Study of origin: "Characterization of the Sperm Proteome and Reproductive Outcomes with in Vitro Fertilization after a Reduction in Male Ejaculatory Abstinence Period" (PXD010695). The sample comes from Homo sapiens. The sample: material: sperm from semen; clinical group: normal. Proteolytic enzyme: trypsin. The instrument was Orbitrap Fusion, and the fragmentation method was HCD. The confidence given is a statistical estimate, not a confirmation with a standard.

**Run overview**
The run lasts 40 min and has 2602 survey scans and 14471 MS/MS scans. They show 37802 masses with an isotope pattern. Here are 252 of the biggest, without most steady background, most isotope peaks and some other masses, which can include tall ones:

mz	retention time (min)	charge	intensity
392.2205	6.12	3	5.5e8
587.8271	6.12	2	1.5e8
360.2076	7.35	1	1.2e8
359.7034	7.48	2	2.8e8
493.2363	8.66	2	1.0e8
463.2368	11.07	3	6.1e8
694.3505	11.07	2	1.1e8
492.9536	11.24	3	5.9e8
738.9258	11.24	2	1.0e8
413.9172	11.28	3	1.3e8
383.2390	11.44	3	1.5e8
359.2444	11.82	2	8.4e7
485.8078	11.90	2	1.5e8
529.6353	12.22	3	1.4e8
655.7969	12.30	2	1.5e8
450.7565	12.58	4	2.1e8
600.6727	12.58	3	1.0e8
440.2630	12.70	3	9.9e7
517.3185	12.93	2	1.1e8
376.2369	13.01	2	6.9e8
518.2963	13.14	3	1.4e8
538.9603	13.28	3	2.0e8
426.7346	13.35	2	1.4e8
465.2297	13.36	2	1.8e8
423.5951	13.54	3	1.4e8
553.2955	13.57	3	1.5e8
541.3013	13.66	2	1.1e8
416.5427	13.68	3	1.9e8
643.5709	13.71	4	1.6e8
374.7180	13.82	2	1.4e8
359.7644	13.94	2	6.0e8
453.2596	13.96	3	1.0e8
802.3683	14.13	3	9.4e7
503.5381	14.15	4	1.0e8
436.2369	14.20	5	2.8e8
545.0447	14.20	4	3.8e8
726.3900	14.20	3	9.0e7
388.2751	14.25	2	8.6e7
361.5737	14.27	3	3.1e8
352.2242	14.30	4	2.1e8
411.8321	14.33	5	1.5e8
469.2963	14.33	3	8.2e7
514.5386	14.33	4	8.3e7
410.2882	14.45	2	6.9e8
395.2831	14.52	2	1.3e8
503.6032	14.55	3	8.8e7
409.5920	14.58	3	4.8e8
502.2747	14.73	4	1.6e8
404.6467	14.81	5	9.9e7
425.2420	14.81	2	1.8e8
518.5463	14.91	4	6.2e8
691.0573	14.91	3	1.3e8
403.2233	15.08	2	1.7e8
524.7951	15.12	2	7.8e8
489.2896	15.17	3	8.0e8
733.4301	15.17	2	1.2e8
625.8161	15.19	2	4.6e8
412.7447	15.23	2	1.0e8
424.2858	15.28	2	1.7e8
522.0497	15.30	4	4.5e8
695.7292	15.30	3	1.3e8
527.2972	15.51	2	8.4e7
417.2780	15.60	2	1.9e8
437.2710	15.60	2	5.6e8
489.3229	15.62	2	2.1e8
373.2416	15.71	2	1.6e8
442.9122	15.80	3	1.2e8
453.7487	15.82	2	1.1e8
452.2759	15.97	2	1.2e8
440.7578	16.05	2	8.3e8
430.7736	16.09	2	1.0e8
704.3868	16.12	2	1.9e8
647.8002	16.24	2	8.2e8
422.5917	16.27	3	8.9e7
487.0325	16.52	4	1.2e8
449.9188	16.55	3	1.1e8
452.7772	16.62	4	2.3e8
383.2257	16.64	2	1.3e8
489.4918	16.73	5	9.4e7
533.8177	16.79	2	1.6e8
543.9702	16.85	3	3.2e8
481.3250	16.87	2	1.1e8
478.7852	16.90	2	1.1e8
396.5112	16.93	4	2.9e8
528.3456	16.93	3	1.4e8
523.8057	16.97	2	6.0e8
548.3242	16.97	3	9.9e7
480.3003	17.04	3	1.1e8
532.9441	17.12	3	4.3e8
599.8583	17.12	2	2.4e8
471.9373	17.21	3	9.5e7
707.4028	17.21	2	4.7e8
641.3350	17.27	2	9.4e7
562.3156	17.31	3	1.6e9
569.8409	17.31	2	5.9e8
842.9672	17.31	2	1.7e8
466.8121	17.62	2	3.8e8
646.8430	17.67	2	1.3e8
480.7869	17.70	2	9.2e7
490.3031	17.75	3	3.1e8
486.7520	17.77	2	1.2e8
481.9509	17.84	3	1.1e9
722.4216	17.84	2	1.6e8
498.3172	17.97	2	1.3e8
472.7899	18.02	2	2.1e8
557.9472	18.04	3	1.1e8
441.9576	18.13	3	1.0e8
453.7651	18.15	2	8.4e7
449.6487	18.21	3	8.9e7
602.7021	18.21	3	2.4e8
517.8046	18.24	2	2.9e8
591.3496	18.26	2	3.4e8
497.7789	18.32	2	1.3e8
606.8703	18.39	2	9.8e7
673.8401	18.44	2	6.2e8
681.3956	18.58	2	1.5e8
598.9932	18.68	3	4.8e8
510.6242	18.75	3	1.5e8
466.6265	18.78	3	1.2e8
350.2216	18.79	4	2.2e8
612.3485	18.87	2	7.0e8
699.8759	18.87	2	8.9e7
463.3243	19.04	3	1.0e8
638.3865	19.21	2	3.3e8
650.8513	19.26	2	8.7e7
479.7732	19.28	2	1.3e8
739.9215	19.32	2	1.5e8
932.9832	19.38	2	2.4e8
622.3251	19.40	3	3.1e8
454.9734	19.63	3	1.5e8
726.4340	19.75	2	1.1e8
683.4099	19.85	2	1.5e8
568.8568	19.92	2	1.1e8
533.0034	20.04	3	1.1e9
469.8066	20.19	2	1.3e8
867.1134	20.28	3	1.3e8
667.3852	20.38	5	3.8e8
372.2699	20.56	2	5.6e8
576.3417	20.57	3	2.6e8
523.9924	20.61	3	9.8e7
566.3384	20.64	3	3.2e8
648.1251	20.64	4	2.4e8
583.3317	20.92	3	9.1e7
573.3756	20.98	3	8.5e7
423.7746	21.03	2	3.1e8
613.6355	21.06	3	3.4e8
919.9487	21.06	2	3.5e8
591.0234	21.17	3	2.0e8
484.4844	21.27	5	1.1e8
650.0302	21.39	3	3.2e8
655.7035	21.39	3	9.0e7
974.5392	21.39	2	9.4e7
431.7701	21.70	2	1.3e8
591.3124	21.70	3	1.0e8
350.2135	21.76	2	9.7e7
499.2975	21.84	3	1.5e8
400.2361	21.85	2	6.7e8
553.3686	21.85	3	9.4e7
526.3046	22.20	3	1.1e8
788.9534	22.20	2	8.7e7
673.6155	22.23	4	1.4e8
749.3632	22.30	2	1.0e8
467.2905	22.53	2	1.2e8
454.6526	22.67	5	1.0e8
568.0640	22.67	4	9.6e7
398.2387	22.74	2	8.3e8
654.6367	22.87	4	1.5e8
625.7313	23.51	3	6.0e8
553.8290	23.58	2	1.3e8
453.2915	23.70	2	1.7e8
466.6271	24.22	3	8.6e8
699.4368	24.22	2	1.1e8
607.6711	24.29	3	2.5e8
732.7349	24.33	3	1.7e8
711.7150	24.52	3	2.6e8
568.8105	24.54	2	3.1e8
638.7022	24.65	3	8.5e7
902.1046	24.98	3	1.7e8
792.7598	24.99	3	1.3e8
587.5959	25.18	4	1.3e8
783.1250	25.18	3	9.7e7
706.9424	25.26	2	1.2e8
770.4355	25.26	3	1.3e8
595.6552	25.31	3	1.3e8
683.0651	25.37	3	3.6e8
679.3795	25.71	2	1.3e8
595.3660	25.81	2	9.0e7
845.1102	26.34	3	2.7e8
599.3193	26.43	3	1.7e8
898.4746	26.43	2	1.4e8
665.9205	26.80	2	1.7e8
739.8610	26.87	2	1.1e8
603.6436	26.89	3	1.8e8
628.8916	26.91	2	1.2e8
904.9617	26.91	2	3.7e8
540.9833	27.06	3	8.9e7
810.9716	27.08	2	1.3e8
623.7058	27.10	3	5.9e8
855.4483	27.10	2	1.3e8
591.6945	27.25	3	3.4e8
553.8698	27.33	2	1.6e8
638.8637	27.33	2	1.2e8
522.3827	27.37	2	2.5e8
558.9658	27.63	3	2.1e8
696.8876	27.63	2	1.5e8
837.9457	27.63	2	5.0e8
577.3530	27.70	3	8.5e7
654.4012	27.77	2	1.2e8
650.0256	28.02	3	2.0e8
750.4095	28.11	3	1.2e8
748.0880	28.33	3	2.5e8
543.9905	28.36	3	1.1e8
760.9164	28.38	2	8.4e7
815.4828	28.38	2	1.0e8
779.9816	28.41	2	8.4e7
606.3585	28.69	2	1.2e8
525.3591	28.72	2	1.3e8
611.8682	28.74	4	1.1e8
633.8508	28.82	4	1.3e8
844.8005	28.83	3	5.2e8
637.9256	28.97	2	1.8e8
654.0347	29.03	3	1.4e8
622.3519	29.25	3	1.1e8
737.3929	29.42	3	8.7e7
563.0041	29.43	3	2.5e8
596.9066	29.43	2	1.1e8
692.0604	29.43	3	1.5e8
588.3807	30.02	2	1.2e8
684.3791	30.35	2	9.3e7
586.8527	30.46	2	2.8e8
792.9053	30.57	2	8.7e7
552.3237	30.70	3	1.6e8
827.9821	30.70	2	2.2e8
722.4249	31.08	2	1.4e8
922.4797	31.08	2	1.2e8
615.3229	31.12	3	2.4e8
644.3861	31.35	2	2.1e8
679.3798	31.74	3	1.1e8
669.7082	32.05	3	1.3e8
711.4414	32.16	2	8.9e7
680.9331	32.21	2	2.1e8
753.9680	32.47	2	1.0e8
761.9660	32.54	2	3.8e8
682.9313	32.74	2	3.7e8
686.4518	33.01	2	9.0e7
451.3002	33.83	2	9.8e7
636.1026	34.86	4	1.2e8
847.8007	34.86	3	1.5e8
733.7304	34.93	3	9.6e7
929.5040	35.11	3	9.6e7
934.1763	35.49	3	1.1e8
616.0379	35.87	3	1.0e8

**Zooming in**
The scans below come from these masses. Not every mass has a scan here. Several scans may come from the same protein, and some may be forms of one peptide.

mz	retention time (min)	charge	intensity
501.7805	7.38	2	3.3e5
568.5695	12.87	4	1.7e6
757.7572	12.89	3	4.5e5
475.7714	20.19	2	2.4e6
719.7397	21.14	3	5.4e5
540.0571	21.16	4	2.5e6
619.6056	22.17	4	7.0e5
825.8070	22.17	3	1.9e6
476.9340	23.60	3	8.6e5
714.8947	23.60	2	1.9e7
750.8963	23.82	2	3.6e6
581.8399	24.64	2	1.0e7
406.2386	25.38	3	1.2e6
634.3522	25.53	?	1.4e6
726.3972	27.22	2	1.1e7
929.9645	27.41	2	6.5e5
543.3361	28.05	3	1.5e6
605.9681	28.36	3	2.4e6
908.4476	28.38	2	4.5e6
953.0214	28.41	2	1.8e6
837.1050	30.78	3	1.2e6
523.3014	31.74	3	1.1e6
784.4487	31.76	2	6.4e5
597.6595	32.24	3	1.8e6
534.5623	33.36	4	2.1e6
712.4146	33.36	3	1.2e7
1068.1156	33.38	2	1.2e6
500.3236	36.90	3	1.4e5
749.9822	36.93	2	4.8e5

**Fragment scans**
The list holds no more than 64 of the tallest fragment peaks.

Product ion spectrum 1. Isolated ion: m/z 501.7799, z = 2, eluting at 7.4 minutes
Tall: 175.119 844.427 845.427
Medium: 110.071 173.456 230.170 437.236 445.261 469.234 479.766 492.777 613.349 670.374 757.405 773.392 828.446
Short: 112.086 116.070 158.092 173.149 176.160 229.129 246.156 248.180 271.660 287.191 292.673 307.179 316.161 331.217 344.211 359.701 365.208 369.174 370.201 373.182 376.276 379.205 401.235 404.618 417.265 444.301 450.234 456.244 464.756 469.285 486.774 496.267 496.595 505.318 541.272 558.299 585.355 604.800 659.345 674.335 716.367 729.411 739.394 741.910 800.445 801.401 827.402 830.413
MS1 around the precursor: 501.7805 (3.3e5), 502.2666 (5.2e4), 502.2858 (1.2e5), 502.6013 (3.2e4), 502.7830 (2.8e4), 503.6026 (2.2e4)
Assignment: [TMT6plex]-GGTPAGSAR
Probability: 99%
From: Dihydropyrimidinase-related protein 3 (DPYSL3, Q14195)
Fragment annotation:
112.086 → immonium R-NH3
158.092 → y_1-NH3
175.119 → y_1
229.129 → y_2-NH3
230.170 → cleaved tag
246.156 → y_2
287.191 → b_1
316.161 → y_3-NH3
344.211 → b_2
373.182 → y_4-NH3
417.265 → a_3
445.261 → b_3
492.777 → p-H2O++
541.272 → y_6-NH3
558.299 → y_6
585.355 → a_5
613.349 → b_5
659.345 → y_7
670.374 → b_6
716.367 → y_8
729.411 → a_7
739.394 → b_7-H2O
757.405 → b_7
800.445 → a_8
828.446 → b_8

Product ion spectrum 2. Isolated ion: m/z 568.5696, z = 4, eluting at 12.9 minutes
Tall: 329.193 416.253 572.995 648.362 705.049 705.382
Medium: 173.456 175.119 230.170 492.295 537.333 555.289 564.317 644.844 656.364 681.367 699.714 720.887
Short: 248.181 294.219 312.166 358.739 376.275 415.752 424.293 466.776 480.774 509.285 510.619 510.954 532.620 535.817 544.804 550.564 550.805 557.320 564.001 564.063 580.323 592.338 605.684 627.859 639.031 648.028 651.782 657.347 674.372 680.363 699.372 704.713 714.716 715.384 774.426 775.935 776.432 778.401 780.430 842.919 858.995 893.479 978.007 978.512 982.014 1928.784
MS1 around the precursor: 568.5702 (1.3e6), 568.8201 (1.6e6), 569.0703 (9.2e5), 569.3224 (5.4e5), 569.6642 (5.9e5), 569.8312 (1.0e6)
Assignment: [TMT6plex]-K[TMT6plex]EDEGAAEAK[TMT6plex]PEPGR
Probability: 99%
From: Serine/threonine-protein kinase WNK2 (WNK2, Q9Y3S1)
Fragment annotation:
175.119 → y_1
230.170 → cleaved tag
294.219 → b_1++
312.166 → y_3-NH3
329.193 → y_3
358.739 → b_2++
416.253 → b_3++
480.774 → b_4++
492.295 → y_7++
509.285 → b_5++
544.804 → b_6++
555.289 → y_5
564.063 → p-H2O++++
564.317 → p-NH3++++
572.995 → b_10+++
580.323 → b_7++
592.338 → y_9++
627.859 → y_10++
644.844 → b_8++
648.362 → b_12+++
656.364 → y_11++
680.363 → b_9++
699.714 → b_14+++
720.887 → y_12++
778.401 → y_13++
842.919 → y_14++
858.995 → b_10++

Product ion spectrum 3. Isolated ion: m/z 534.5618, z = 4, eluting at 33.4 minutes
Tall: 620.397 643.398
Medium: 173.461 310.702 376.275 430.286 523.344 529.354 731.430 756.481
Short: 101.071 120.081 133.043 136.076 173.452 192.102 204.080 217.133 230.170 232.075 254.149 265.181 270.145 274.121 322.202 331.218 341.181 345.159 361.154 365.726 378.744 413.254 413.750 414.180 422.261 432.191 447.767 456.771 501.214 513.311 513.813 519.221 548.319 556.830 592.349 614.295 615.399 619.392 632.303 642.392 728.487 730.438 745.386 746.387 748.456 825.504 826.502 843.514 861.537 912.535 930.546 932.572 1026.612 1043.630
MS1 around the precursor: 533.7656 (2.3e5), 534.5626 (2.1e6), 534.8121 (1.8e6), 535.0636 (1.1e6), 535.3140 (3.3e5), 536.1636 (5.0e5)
Assignment: [TMT6plex]-TVVNISSLC[Carbamidomethyl]ALQPFK[TMT6plex]
Probability: 99%
From: Sepiapterin reductase (SPR, P35270)
Fragment annotation:
101.071 → immonium Q
120.081 → immonium F
133.043 → immonium C(cam)
204.080 → int C[Carbamidomethyl]A-CO
230.170 → cleaved tag
232.075 → int C[Carbamidomethyl]A
274.121 → int LC[Carbamidomethyl]
310.702 → y_3++
331.218 → b_1
345.159 → int LC[Carbamidomethyl]A
361.154 → int SLC[Carbamidomethyl]
376.275 → y_1
430.286 → b_2
432.191 → int SLC[Carbamidomethyl]A
523.344 → y_2
529.354 → b_3
615.399 → a_4
620.397 → y_3
643.398 → b_4
728.487 → a_5
731.430 → y_4-NH3
748.456 → y_4
756.481 → b_5
825.504 → b_6-H2O
843.514 → b_6
861.537 → y_5
912.535 → b_7-H2O
930.546 → b_7
932.572 → y_6
1026.612 → b_8-NH3
1043.630 → b_8

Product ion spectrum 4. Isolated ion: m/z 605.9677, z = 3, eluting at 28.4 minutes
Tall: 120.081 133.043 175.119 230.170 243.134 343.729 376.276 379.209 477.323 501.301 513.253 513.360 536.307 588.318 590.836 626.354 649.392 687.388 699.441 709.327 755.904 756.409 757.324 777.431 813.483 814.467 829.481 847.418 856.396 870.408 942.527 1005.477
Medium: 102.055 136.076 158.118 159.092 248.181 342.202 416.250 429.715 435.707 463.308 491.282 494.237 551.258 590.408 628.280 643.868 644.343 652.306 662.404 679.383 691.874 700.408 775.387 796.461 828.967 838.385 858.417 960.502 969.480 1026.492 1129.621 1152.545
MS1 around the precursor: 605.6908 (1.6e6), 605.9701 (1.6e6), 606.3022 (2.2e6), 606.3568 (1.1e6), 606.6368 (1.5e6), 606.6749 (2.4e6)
Assignment: [TMT6plex]-QETVC[Carbamidomethyl]IFGTGDFGR
Probability: 99%
From: Metalloreductase STEAP4 (STEAP4, Q687X5)
Fragment annotation:
102.055 → immonium E
120.081 → immonium F
133.043 → immonium C(cam)
175.119 → y_1
230.170 → cleaved tag
379.209 → y_3
494.237 → y_4
551.258 → y_5
588.318 → b_3
652.306 → y_6
687.388 → b_4
709.327 → y_7
838.385 → y_8-H2O
847.418 → b_5
856.396 → y_8
960.502 → b_6
969.480 → y_9

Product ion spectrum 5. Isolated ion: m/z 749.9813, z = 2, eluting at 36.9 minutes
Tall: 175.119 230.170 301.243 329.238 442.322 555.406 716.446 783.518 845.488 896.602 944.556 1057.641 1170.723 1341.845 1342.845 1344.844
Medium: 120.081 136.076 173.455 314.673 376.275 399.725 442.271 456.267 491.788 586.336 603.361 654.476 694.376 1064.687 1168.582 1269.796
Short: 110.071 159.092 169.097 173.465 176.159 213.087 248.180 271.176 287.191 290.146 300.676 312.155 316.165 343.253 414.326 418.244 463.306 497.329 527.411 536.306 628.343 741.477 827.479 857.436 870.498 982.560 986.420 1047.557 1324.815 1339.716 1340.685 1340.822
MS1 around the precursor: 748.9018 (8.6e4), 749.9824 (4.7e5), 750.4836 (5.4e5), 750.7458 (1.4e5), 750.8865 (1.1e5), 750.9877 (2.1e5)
Assignment: [TMT6plex]-VLLVELPAFLR
Probability: 99%
From: Tumor necrosis factor alpha-induced protein 2 (TNFAIP2, Q03169)
Fragment annotation:
120.081 → immonium F
169.097 → int PA
175.119 → y_1
230.170 → cleaved tag
271.176 → y_2-NH3
301.243 → a_1
316.165 → int PAF
329.238 → b_1
414.326 → a_2
418.244 → y_3-NH3
442.322 → b_2
527.411 → a_3
555.406 → b_3
586.336 → y_5-NH3
603.361 → y_5
654.476 → b_4
716.446 → y_6
783.518 → b_5
827.479 → y_7-H2O
845.488 → y_7
896.602 → b_6
944.556 → y_8
1057.641 → y_9
1064.687 → b_8
1170.723 → y_10

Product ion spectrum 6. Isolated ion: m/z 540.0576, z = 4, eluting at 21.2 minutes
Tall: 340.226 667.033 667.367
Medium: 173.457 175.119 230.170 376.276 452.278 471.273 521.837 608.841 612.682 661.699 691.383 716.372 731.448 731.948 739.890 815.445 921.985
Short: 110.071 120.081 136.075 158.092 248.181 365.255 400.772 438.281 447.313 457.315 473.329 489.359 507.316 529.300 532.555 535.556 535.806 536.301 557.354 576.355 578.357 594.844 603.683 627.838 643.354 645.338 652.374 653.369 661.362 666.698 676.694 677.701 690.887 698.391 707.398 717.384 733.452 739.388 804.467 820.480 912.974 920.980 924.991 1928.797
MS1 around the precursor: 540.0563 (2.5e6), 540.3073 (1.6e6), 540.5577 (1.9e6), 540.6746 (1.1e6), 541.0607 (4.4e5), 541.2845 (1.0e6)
Assignment: [TMT6plex]-GVC[Carbamidomethyl]K[TMT6plex]PSEFDK[TMT6plex]FR
Probability: 99%
From: Protein Shroom2 (SHROOM2, Q13796)
Fragment annotation:
120.081 → immonium F
158.092 → y_1-NH3
175.119 → y_1
230.170 → cleaved tag
340.226 → y_3++
452.278 → b_4++
471.273 → y_5++
535.556 → p-H2O++++
535.806 → p-H2O++++ iso1
608.841 → b_7++
612.682 → b_10+++
627.838 → y_8++
661.699 → b_11+++
739.890 → b_9++
Apparently also in the isolation window: [TMT6plex]-TGAEGAVLDEAK[TMT6plex] (3+), giving y_1 376.276, y_2 447.313, y_3 576.355, b_5 645.338, y_4 691.383, y_5 804.467, b_7 815.445

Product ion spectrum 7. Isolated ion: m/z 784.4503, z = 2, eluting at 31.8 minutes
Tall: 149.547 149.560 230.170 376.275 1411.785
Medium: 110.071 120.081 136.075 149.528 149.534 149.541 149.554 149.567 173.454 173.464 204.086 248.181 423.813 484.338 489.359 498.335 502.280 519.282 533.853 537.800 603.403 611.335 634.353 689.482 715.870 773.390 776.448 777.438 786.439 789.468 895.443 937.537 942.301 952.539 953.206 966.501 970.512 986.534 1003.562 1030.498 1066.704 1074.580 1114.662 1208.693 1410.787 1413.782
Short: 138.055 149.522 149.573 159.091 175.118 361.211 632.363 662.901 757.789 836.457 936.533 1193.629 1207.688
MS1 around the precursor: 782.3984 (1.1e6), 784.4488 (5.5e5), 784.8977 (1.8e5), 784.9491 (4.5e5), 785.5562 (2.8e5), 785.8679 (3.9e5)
Assignment: [TMT6plex]-MGTLFGELNK[TMT6plex]
Probability: 90%
From: Uncharacterized protein FAM241A (FAM241A, Q8N8J7)
Fragment annotation:
120.081 → immonium F
230.170 → cleaved tag
361.211 → b_1
376.275 → y_1
519.282 → b_3
603.403 → y_3
632.363 → b_4
789.468 → y_5
836.457 → b_6
936.533 → y_6
1207.688 → y_9

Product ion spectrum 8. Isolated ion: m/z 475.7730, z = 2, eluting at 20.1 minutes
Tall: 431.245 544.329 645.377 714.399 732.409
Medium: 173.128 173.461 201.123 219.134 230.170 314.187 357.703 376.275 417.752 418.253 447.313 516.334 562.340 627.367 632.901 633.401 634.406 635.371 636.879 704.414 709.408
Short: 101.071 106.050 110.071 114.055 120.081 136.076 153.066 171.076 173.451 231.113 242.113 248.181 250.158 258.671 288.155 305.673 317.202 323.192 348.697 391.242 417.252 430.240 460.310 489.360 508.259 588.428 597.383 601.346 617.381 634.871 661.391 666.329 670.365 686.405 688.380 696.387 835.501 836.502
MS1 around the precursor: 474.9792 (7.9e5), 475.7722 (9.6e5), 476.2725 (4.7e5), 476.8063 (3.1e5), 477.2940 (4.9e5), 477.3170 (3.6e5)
Assignment: [TMT6plex]-SNITSLS
Probability: 98%
From: Dihydropyrimidinase-related protein 3 (DPYSL3, Q14195) (or a close relative)
Fragment annotation:
106.050 → y_1
201.123 → y_2-H2O
219.134 → y_2
230.170 → cleaved tag
288.155 → y_3-H2O
317.202 → b_1
431.245 → b_2
516.334 → a_3
544.329 → b_3
617.381 → a_4
627.367 → b_4-H2O
645.377 → b_4
704.414 → a_5
714.399 → b_5-H2O
732.409 → b_5

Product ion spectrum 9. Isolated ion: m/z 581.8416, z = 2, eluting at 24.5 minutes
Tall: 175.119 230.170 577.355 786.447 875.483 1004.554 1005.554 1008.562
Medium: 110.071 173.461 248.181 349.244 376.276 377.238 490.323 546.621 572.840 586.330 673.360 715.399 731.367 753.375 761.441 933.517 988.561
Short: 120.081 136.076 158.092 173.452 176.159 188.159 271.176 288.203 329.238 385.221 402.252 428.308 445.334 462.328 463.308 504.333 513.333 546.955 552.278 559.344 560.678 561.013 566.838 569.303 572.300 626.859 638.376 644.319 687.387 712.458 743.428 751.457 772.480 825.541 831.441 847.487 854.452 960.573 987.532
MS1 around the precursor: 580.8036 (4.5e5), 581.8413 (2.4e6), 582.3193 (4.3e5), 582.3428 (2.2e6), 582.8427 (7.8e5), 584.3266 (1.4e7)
Assignment: [TMT6plex]-FLSPSNLR
Probability: 99%
From: Metalloreductase STEAP4 (STEAP4, Q687X5)
Fragment annotation:
120.081 → immonium F
158.092 → y_1-NH3
175.119 → y_1
230.170 → cleaved tag
271.176 → y_2-NH3
288.203 → y_2
349.244 → a_1
377.238 → b_1
385.221 → y_3-NH3
462.328 → a_2
490.323 → b_2
559.344 → b_3-H2O
569.303 → y_5-NH3
572.840 → p-H2O++
577.355 → b_3
586.330 → y_5
673.360 → y_6
743.428 → b_5-H2O
761.441 → b_5
786.447 → y_7
847.487 → a_6
875.483 → b_6
960.573 → a_7
988.561 → b_7

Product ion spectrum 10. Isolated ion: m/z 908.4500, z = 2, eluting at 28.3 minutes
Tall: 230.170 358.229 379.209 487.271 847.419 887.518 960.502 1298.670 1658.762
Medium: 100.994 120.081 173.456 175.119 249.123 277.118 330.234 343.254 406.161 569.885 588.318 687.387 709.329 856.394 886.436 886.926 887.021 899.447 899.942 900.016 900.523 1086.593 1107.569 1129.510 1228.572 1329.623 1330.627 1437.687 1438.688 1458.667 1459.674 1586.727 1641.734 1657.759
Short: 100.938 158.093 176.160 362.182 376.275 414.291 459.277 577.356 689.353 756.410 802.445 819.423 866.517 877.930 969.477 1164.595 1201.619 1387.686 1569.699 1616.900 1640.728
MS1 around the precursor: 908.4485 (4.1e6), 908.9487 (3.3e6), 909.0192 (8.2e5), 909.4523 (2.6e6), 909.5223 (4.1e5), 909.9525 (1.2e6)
Same neutral mass as scan 4, at another charge and at about the same time. The peaks in common include scan 4's b_4, b_5, b_6, y_1, y_3, y_7, y_8 and y_9.
Assignment: [TMT6plex]-QETVC[Carbamidomethyl]IFGTGDFGR
Probability: 99%
From: Metalloreductase STEAP4 (STEAP4, Q687X5)
Fragment annotation:
120.081 → immonium F
158.093 → y_1-NH3
175.119 → y_1
230.170 → cleaved tag
330.234 → a_1
358.229 → b_1
362.182 → y_3-NH3
379.209 → y_3
459.277 → a_2
487.271 → b_2
588.318 → b_3
687.387 → b_4
709.329 → y_7
819.423 → a_5
847.419 → b_5
856.394 → y_8
899.447 → p-H2O++
899.942 → p-NH3++
960.502 → b_6
969.477 → y_9
1107.569 → b_7
1129.510 → y_10
1164.595 → b_8
1228.572 → y_11
1329.623 → y_12
1330.627 → y_12 iso1
1437.687 → b_11
1438.688 → b_11 iso1
1458.667 → y_13
1459.674 → y_13 iso1

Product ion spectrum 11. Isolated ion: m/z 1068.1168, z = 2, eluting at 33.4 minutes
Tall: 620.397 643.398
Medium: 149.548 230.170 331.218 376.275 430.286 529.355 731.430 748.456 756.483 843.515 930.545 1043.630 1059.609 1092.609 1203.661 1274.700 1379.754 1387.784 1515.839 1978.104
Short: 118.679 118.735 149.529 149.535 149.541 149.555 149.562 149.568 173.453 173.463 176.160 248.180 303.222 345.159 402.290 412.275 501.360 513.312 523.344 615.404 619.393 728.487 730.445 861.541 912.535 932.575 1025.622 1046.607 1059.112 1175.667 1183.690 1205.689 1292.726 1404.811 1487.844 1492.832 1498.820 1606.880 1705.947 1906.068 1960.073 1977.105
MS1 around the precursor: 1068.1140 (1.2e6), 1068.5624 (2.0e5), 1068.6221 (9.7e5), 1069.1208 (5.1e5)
The same neutral mass as scan 3, in a different charge state and at about the same time. Recurring here: that scan's b_7, b_8, y_1, y_2, y_3, y_4, y_5 and y_6.
Assignment: [TMT6plex]-TVVNISSLC[Carbamidomethyl]ALQPFK[TMT6plex]
Probability: 99%
From: Sepiapterin reductase (SPR, P35270)
Fragment annotation:
230.170 → cleaved tag
303.222 → a_1
331.218 → b_1
345.159 → int LC[Carbamidomethyl]A
376.275 → y_1
402.290 → a_2
412.275 → b_2-H2O
430.286 → b_2
501.360 → a_3
523.344 → y_2
529.355 → b_3
615.404 → a_4
620.397 → y_3
643.398 → b_4
728.487 → a_5
730.445 → y_4-H2O
731.430 → y_4-NH3
748.456 → y_4
756.483 → b_5
843.515 → b_6
861.541 → y_5
912.535 → b_7-H2O
930.545 → b_7
932.575 → y_6
1025.622 → b_8-H2O
1043.630 → b_8
1059.112 → p-H2O++
1059.609 → p-NH3++
1092.609 → y_7
1175.667 → a_9
1203.661 → b_9
1205.689 → y_8
1274.700 → b_10
1292.726 → y_9
1379.754 → y_10
1387.784 → b_11
1487.844 → a_12
1492.832 → y_11
1498.820 → b_12-NH3
1515.839 → b_12
1606.880 → y_12
1705.947 → y_13

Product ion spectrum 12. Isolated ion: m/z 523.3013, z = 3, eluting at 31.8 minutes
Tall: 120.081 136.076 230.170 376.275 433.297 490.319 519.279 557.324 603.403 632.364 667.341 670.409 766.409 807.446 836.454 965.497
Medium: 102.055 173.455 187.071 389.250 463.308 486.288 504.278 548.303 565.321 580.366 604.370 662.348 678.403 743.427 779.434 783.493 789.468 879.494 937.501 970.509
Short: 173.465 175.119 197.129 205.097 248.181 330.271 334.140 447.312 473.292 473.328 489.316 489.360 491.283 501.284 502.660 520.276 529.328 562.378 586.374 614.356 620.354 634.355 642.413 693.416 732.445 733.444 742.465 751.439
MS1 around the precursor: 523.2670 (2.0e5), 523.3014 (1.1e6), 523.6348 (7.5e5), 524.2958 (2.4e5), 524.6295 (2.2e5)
The same neutral mass as scan 7, in a different charge state and at about the same time. Shared peaks include that scan's b_3, b_4, b_6, y_1, y_3 and y_5.
Assignment: [TMT6plex]-MGTLFGELNK[TMT6plex]
Probability: 99%
From: Uncharacterized protein FAM241A (FAM241A, Q8N8J7)
Fragment annotation:
102.055 → immonium E
120.081 → immonium F
230.170 → cleaved tag
334.140 → int FGE
376.275 → y_1
473.292 → y_2-NH3
490.319 → y_2
491.283 → a_3
519.279 → b_3
586.374 → y_3-NH3
603.403 → y_3
604.370 → a_4
614.356 → b_4-H2O
632.364 → b_4
732.445 → y_4
751.439 → a_5
779.434 → b_5
789.468 → y_5
836.454 → b_6
937.501 → a_7
965.497 → b_7

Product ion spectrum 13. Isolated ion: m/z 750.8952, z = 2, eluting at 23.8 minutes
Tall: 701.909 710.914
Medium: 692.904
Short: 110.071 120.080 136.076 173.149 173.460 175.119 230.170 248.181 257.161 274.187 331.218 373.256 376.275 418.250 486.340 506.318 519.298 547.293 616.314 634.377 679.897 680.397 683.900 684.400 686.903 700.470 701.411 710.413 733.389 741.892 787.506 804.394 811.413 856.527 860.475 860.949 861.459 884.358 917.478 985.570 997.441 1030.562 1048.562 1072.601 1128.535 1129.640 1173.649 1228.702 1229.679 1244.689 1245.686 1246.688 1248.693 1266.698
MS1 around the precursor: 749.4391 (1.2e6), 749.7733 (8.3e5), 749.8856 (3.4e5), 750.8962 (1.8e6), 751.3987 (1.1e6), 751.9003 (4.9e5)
Assignment: [TMT6plex]-TSES[Phospho]STILVVR
Probability: 98%
From: Sperm protein associated with the nucleus on the X chromosome A (SPANXA1, Q9NS26) (or a close relative)
Fragment annotation:
175.119 → y_1
230.170 → cleaved tag
257.161 → y_2-NH3
274.187 → y_2
331.218 → b_1
373.256 → y_3
418.250 → b_2
486.340 → y_4
519.298 → a_3
547.293 → b_3
616.314 → b_4-H3PO4
700.470 → y_6
701.909 → p-H3PO4++
741.892 → p-H2O++
787.506 → y_7
804.394 → b_6-H3PO4
856.527 → y_8-H3PO4
884.358 → b_6-H2O
917.478 → b_7-H3PO4
985.570 → y_9-H3PO4
997.441 → b_7-H2O
1030.562 → b_8-H3PO4
1072.601 → y_10-H3PO4
1128.535 → b_8
1129.640 → b_9-H3PO4
1228.702 → b_10-H3PO4

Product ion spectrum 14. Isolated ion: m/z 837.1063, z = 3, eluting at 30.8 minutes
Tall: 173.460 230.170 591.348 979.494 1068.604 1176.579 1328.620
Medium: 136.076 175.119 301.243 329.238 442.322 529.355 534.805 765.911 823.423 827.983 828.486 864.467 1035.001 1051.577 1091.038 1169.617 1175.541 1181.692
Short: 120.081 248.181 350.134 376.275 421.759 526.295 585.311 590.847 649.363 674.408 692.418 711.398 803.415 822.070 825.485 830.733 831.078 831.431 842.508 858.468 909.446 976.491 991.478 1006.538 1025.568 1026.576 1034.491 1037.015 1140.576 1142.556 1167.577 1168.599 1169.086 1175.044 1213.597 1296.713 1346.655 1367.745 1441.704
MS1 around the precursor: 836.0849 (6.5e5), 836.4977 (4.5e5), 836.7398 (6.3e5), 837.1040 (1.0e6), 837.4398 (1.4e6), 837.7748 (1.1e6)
Assignment: [TMT6plex]-VISYGDDYADLPEYFK[TMT6plex]R
Probability: 99%
From: Protein FAM118B (FAM118B, Q9BPY3)
Fragment annotation:
120.081 → immonium F
136.076 → immonium Y
175.119 → y_1
230.170 → cleaved tag
301.243 → a_1
329.238 → b_1
350.134 → int DYA
421.759 → y_4++
442.322 → b_2
526.295 → y_6-NH3++
529.355 → b_3
534.805 → y_6++
591.348 → y_7++
674.408 → b_4-H2O
692.418 → b_4
765.911 → y_10++
823.423 → y_11++
825.485 → y_4-NH3
831.431 → p-NH3+++
842.508 → y_4
864.467 → b_6
909.446 → y_13++
979.494 → b_7
1034.491 → y_15++
1035.001 → y_15++ iso1
1051.577 → y_6-NH3
1068.604 → y_6
1091.038 → y_16++
1142.556 → b_8
1181.692 → y_7
1213.597 → b_9
1296.713 → y_8
1328.620 → b_10
1367.745 → y_9
1441.704 → b_11

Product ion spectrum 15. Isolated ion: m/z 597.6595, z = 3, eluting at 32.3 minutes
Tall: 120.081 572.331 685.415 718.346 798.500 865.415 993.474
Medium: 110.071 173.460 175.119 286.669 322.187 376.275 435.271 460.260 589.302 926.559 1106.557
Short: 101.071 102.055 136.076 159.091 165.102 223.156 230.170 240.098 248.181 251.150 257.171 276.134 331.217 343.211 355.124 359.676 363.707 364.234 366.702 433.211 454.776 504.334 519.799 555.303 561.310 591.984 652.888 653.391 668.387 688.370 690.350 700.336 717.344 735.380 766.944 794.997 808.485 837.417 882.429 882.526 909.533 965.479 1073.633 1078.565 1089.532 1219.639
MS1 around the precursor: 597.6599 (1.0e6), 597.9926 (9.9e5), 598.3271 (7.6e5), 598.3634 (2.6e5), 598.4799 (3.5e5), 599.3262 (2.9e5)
Assignment: [TMT6plex]-TEEEFQLLHIFR
Probability: 99%
From: NLR family member X1 (NLRX1, Q86UT6)
Fragment annotation:
101.071 → immonium Q
102.055 → immonium E
110.071 → immonium H
120.081 → immonium F
175.119 → y_1
223.156 → int LH-CO
230.170 → cleaved tag
251.150 → int LH
276.134 → int FQ
286.669 → y_4++
322.187 → y_2
331.217 → b_1
343.211 → y_5++
364.234 → int LLH
435.271 → y_3
460.260 → b_2
555.303 → y_4-NH3
561.310 → a_3
572.331 → y_4
589.302 → b_3
591.984 → p-NH3+++
668.387 → y_5-NH3
685.415 → y_5
690.350 → a_4
700.336 → b_4-H2O
718.346 → b_4
798.500 → y_6
837.417 → a_5
865.415 → b_5
909.533 → y_7-NH3
926.559 → y_7
965.479 → a_6
993.474 → b_6
1073.633 → y_8
1078.565 → a_7
1089.532 → b_7-NH3
1106.557 → b_7
1219.639 → b_8

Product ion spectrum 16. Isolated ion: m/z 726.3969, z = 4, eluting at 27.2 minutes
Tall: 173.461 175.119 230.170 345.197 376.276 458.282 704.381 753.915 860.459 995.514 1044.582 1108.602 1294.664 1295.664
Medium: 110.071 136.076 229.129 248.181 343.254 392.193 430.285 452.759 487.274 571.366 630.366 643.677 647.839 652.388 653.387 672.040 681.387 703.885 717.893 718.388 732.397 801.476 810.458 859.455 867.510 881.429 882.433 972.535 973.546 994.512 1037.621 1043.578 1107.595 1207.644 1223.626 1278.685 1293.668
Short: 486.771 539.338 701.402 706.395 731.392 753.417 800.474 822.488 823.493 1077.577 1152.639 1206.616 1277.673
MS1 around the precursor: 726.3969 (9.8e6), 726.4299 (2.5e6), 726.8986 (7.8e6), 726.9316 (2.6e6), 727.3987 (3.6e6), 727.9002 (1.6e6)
Assignment: no reliable match
Several fragments fit a peptide of similar m/z: [TMT6plex]-DIIC[Carbamidomethyl]QIAYAR (2+), giving y_1 175.119, b_2 458.282, b_3 571.366, b_4 731.392, b_5 859.455, y_7 881.429, b_6 972.535, y_8 994.512, b_7 1043.578, y_9 1107.595, b_9 1277.673

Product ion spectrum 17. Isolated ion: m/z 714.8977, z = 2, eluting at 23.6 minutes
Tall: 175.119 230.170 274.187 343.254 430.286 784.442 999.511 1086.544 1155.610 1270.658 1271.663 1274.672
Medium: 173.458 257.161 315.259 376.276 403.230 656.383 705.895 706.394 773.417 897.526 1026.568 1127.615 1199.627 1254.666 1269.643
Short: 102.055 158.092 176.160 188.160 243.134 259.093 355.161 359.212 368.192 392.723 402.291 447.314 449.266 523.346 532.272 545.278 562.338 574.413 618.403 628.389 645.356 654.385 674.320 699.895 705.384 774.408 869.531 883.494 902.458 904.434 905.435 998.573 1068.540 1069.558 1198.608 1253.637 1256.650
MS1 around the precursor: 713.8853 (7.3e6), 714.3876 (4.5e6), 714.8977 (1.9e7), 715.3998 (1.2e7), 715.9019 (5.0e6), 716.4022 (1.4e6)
Assignment: [TMT6plex]-LSPEQLEEVR
Probability: 99%
From: Phosphorylase b kinase gamma catalytic chain, liver/testis isoform (PHKG2, P15735)
Fragment annotation:
102.055 → immonium E
158.092 → y_1-NH3
175.119 → y_1
230.170 → cleaved tag
243.134 → int LE
257.161 → y_2-NH3
259.093 → int EE
274.187 → y_2
315.259 → a_1
343.254 → b_1
355.161 → int PEQ
402.291 → a_2
403.230 → y_3
430.286 → b_2
532.272 → y_4
628.389 → a_4
645.356 → y_5
656.383 → b_4
705.895 → p-H2O++
706.394 → p-H2O++ iso1
773.417 → y_6
784.442 → b_5
869.531 → a_6
897.526 → b_6
902.458 → y_7
998.573 → a_7
999.511 → y_8
1026.568 → b_7
1068.540 → y_9-H2O
1086.544 → y_9
1127.615 → a_8
1155.610 → b_8

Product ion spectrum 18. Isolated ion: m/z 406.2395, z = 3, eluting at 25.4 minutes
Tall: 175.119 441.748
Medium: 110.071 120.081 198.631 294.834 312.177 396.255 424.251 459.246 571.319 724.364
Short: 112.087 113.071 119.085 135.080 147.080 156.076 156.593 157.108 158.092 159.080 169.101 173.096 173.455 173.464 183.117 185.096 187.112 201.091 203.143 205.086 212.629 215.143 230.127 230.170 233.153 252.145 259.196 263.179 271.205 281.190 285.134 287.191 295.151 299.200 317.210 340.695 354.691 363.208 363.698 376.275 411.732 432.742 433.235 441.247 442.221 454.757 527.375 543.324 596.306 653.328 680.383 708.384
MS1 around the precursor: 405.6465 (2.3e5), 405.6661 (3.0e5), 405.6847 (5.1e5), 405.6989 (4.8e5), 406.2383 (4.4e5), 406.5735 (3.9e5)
Assignment: [TMT6plex]-GHLSAPLHR
Probability: 85%
Could also be: none of these 15%
From: Cell adhesion molecule CEACAM1 (CEACAM1, P13688)
Fragment annotation:
110.071 → immonium H
112.087 → immonium R-NH3
156.593 → y_2++
157.108 → y_1-H2O
158.092 → y_1-NH3
175.119 → y_1
212.629 → b_2++
230.170 → cleaved tag
259.196 → a_1
287.191 → b_1
295.151 → y_2-NH3
312.177 → y_2
340.695 → y_6++
396.255 → a_2
424.251 → b_2
680.383 → y_6

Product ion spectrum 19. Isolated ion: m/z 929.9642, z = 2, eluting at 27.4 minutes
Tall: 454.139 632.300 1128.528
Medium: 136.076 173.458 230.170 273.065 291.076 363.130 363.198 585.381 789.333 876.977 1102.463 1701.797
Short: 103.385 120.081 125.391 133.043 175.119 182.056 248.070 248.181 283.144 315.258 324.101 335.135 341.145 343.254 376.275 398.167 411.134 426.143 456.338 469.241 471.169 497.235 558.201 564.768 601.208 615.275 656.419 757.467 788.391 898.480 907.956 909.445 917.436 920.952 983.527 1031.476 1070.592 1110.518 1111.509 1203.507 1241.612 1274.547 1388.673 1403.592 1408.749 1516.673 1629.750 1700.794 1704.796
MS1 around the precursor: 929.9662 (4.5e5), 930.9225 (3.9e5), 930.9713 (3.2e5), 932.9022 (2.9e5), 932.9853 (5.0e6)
Assignment: [TMT6plex]-LLEATPTDSC[Carbamidomethyl]GYFR
Probability: 99%
From: Mitogen-activated protein kinase kinase kinase 6 (MAP3K6, O95382)
Fragment annotation:
120.081 → immonium F
133.043 → immonium C(cam)
136.076 → immonium Y
175.119 → y_1
230.170 → cleaved tag
315.258 → a_1
343.254 → b_1
456.338 → b_2
585.381 → b_3
656.419 → b_4
757.467 → b_5
789.333 → y_6
920.952 → p-H2O++
1070.592 → b_8
1102.463 → y_9
1203.507 → y_10
1274.547 → y_11
1403.592 → y_12
1516.673 → y_13

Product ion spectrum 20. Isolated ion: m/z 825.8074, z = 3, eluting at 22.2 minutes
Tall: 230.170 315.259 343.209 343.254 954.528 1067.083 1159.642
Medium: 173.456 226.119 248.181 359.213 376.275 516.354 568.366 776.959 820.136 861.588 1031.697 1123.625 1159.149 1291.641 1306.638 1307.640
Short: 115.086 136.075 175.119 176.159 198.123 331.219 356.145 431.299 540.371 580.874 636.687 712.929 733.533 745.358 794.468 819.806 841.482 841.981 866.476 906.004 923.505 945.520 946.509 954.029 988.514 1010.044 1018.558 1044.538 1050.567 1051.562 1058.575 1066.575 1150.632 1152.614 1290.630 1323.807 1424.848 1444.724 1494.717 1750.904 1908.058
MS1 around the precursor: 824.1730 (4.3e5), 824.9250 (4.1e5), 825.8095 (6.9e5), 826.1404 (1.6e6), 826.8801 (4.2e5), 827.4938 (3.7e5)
Assignment: [TMT6plex]-LPQPEEGATYEGIQK[TMT6plex]K[TMT6plex]
Probability: 90%
Could also be: [TMT6plex]-IPQPEEGATYEGIQK[TMT6plex]K[TMT6plex] 10%
From: Cytosolic 10-formyltetrahydrofolate dehydrogenase (ALDH1L1, O75891) (or a close relative)
Fragment annotation for the leading candidate:
136.075 → immonium Y
198.123 → int PQ-CO
226.119 → int PQ
230.170 → cleaved tag
315.259 → a_1
343.254 → b_1
356.145 → int PEE
376.275 → y_1
431.299 → y_3++
516.354 → y_5++
540.371 → a_3
568.366 → b_3
580.874 → y_6++
636.687 → y_13+++
712.929 → y_8++
733.533 → y_2
776.959 → y_10++
794.468 → b_5
819.806 → p-H2O+++
820.136 → p-NH3+++
841.482 → y_11++
841.981 → y_11++ iso1
861.588 → y_3
906.004 → y_12++
923.505 → b_6
945.520 → y_13-H2O++
954.528 → y_13++
1010.044 → y_14-NH3++
1018.558 → y_14++
1031.697 → y_5
1050.567 → b_15++
1051.562 → b_8
1058.575 → y_15-NH3++
1067.083 → y_15++
1152.614 → b_9
1323.807 → y_7
1424.848 → y_8
1444.724 → b_11
1908.058 → y_13

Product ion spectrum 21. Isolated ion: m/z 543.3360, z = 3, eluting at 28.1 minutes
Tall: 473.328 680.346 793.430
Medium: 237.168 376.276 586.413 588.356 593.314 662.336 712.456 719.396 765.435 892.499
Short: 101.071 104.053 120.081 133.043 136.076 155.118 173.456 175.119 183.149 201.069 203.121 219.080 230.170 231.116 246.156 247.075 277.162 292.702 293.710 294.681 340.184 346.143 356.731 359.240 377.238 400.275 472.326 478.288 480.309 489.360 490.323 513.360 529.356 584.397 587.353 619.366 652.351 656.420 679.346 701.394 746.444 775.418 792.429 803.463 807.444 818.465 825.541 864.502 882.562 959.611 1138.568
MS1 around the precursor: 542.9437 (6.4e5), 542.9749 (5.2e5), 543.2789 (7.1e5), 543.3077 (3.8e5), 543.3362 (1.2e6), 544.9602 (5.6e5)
Assignment: [TMT6plex]-AVLAQLGC[Carbamidomethyl]PIK[TMT6plex]
Probability: 99%
From: NLR family member X1 (NLRX1, Q86UT6)
Fragment annotation:
101.071 → immonium Q
133.043 → immonium C(cam)
230.170 → cleaved tag
293.710 → y_3++
376.276 → y_1
400.275 → b_2
489.360 → y_2
513.360 → b_3
584.397 → b_4
586.413 → y_3
712.456 → b_5
746.444 → y_4
803.463 → y_5
825.541 → b_6
882.562 → b_7

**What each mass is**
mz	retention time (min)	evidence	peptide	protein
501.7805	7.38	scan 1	[TMT6plex]-GGTPAGSAR	DPYSL3
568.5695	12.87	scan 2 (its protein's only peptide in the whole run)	[TMT6plex]-K[TMT6plex]EDEGAAEAK[TMT6plex]PEPGR	WNK2 (rests on one peptide)
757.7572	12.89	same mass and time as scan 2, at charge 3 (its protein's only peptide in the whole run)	[TMT6plex]-K[TMT6plex]EDEGAAEAK[TMT6plex]PEPGR	WNK2 (rests on one peptide)
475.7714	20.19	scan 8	[TMT6plex]-SNITSLS	DPYSL3 (or a close relative)
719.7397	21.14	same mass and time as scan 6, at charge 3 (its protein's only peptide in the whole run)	[TMT6plex]-GVC[Carbamidomethyl]K[TMT6plex]PSEFDK[TMT6plex]FR	SHROOM2 (rests on one peptide)
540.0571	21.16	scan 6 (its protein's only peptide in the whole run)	[TMT6plex]-GVC[Carbamidomethyl]K[TMT6plex]PSEFDK[TMT6plex]FR	SHROOM2 (rests on one peptide)
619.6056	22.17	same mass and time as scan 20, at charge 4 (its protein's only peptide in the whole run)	[TMT6plex]-LPQPEEGATYEGIQK[TMT6plex]K[TMT6plex]	ALDH1L1 (or a close relative) (rests on one peptide)
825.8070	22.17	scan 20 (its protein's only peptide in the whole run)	[TMT6plex]-LPQPEEGATYEGIQK[TMT6plex]K[TMT6plex]	ALDH1L1 (or a close relative) (rests on one peptide)
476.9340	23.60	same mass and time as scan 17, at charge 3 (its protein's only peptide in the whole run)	[TMT6plex]-LSPEQLEEVR	PHKG2 (rests on one peptide)
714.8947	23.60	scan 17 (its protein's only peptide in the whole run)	[TMT6plex]-LSPEQLEEVR	PHKG2 (rests on one peptide)
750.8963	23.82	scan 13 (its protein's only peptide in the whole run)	[TMT6plex]-TSES[Phospho]STILVVR	SPANXA1 (or a close relative) (rests on one peptide)
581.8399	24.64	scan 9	[TMT6plex]-FLSPSNLR	STEAP4
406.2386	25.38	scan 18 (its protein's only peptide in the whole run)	[TMT6plex]-GHLSAPLHR	CEACAM1 (rests on one peptide)
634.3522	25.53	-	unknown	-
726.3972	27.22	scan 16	unknown	-
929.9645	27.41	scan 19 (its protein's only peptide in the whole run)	[TMT6plex]-LLEATPTDSC[Carbamidomethyl]GYFR	MAP3K6 (rests on one peptide)
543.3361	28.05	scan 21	[TMT6plex]-AVLAQLGC[Carbamidomethyl]PIK[TMT6plex]	NLRX1
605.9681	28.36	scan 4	[TMT6plex]-QETVC[Carbamidomethyl]IFGTGDFGR	STEAP4
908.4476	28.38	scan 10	[TMT6plex]-QETVC[Carbamidomethyl]IFGTGDFGR	STEAP4
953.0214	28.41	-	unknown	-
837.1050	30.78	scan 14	[TMT6plex]-VISYGDDYADLPEYFK[TMT6plex]R	FAM118B
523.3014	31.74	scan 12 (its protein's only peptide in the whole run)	[TMT6plex]-MGTLFGELNK[TMT6plex]	FAM241A (rests on one peptide)
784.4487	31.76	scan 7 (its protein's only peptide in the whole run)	[TMT6plex]-MGTLFGELNK[TMT6plex]	FAM241A (rests on one peptide)
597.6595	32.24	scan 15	[TMT6plex]-TEEEFQLLHIFR	NLRX1
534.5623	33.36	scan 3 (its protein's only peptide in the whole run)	[TMT6plex]-TVVNISSLC[Carbamidomethyl]ALQPFK[TMT6plex]	SPR (rests on one peptide)
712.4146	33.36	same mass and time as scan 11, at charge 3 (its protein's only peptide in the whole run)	[TMT6plex]-TVVNISSLC[Carbamidomethyl]ALQPFK[TMT6plex]	SPR (rests on one peptide)
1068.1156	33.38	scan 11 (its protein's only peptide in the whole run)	[TMT6plex]-TVVNISSLC[Carbamidomethyl]ALQPFK[TMT6plex]	SPR (rests on one peptide)
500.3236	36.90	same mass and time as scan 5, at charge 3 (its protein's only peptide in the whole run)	[TMT6plex]-VLLVELPAFLR	TNFAIP2 (rests on one peptide)
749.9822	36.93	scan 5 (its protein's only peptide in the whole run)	[TMT6plex]-VLLVELPAFLR	TNFAIP2 (rests on one peptide)

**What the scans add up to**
- Scans 1 and 8: 2 peptides of Dihydropyrimidinase-related protein 3 (DPYSL3, Q14195). These scans cover residues 512-520 and 564-570 of its 570 residues. 1 of the peptides could also come from a close relative.
- Scans 4, 9 and 10: 2 peptides of Metalloreductase STEAP4 (STEAP4, Q687X5). These scans cover residues 19-32 and 406-413 of its 459 residues.
- Scans 15 and 21: 2 peptides of NLR family member X1 (NLRX1, Q86UT6). These scans cover residues 459-470 and 637-647 of its 975 residues.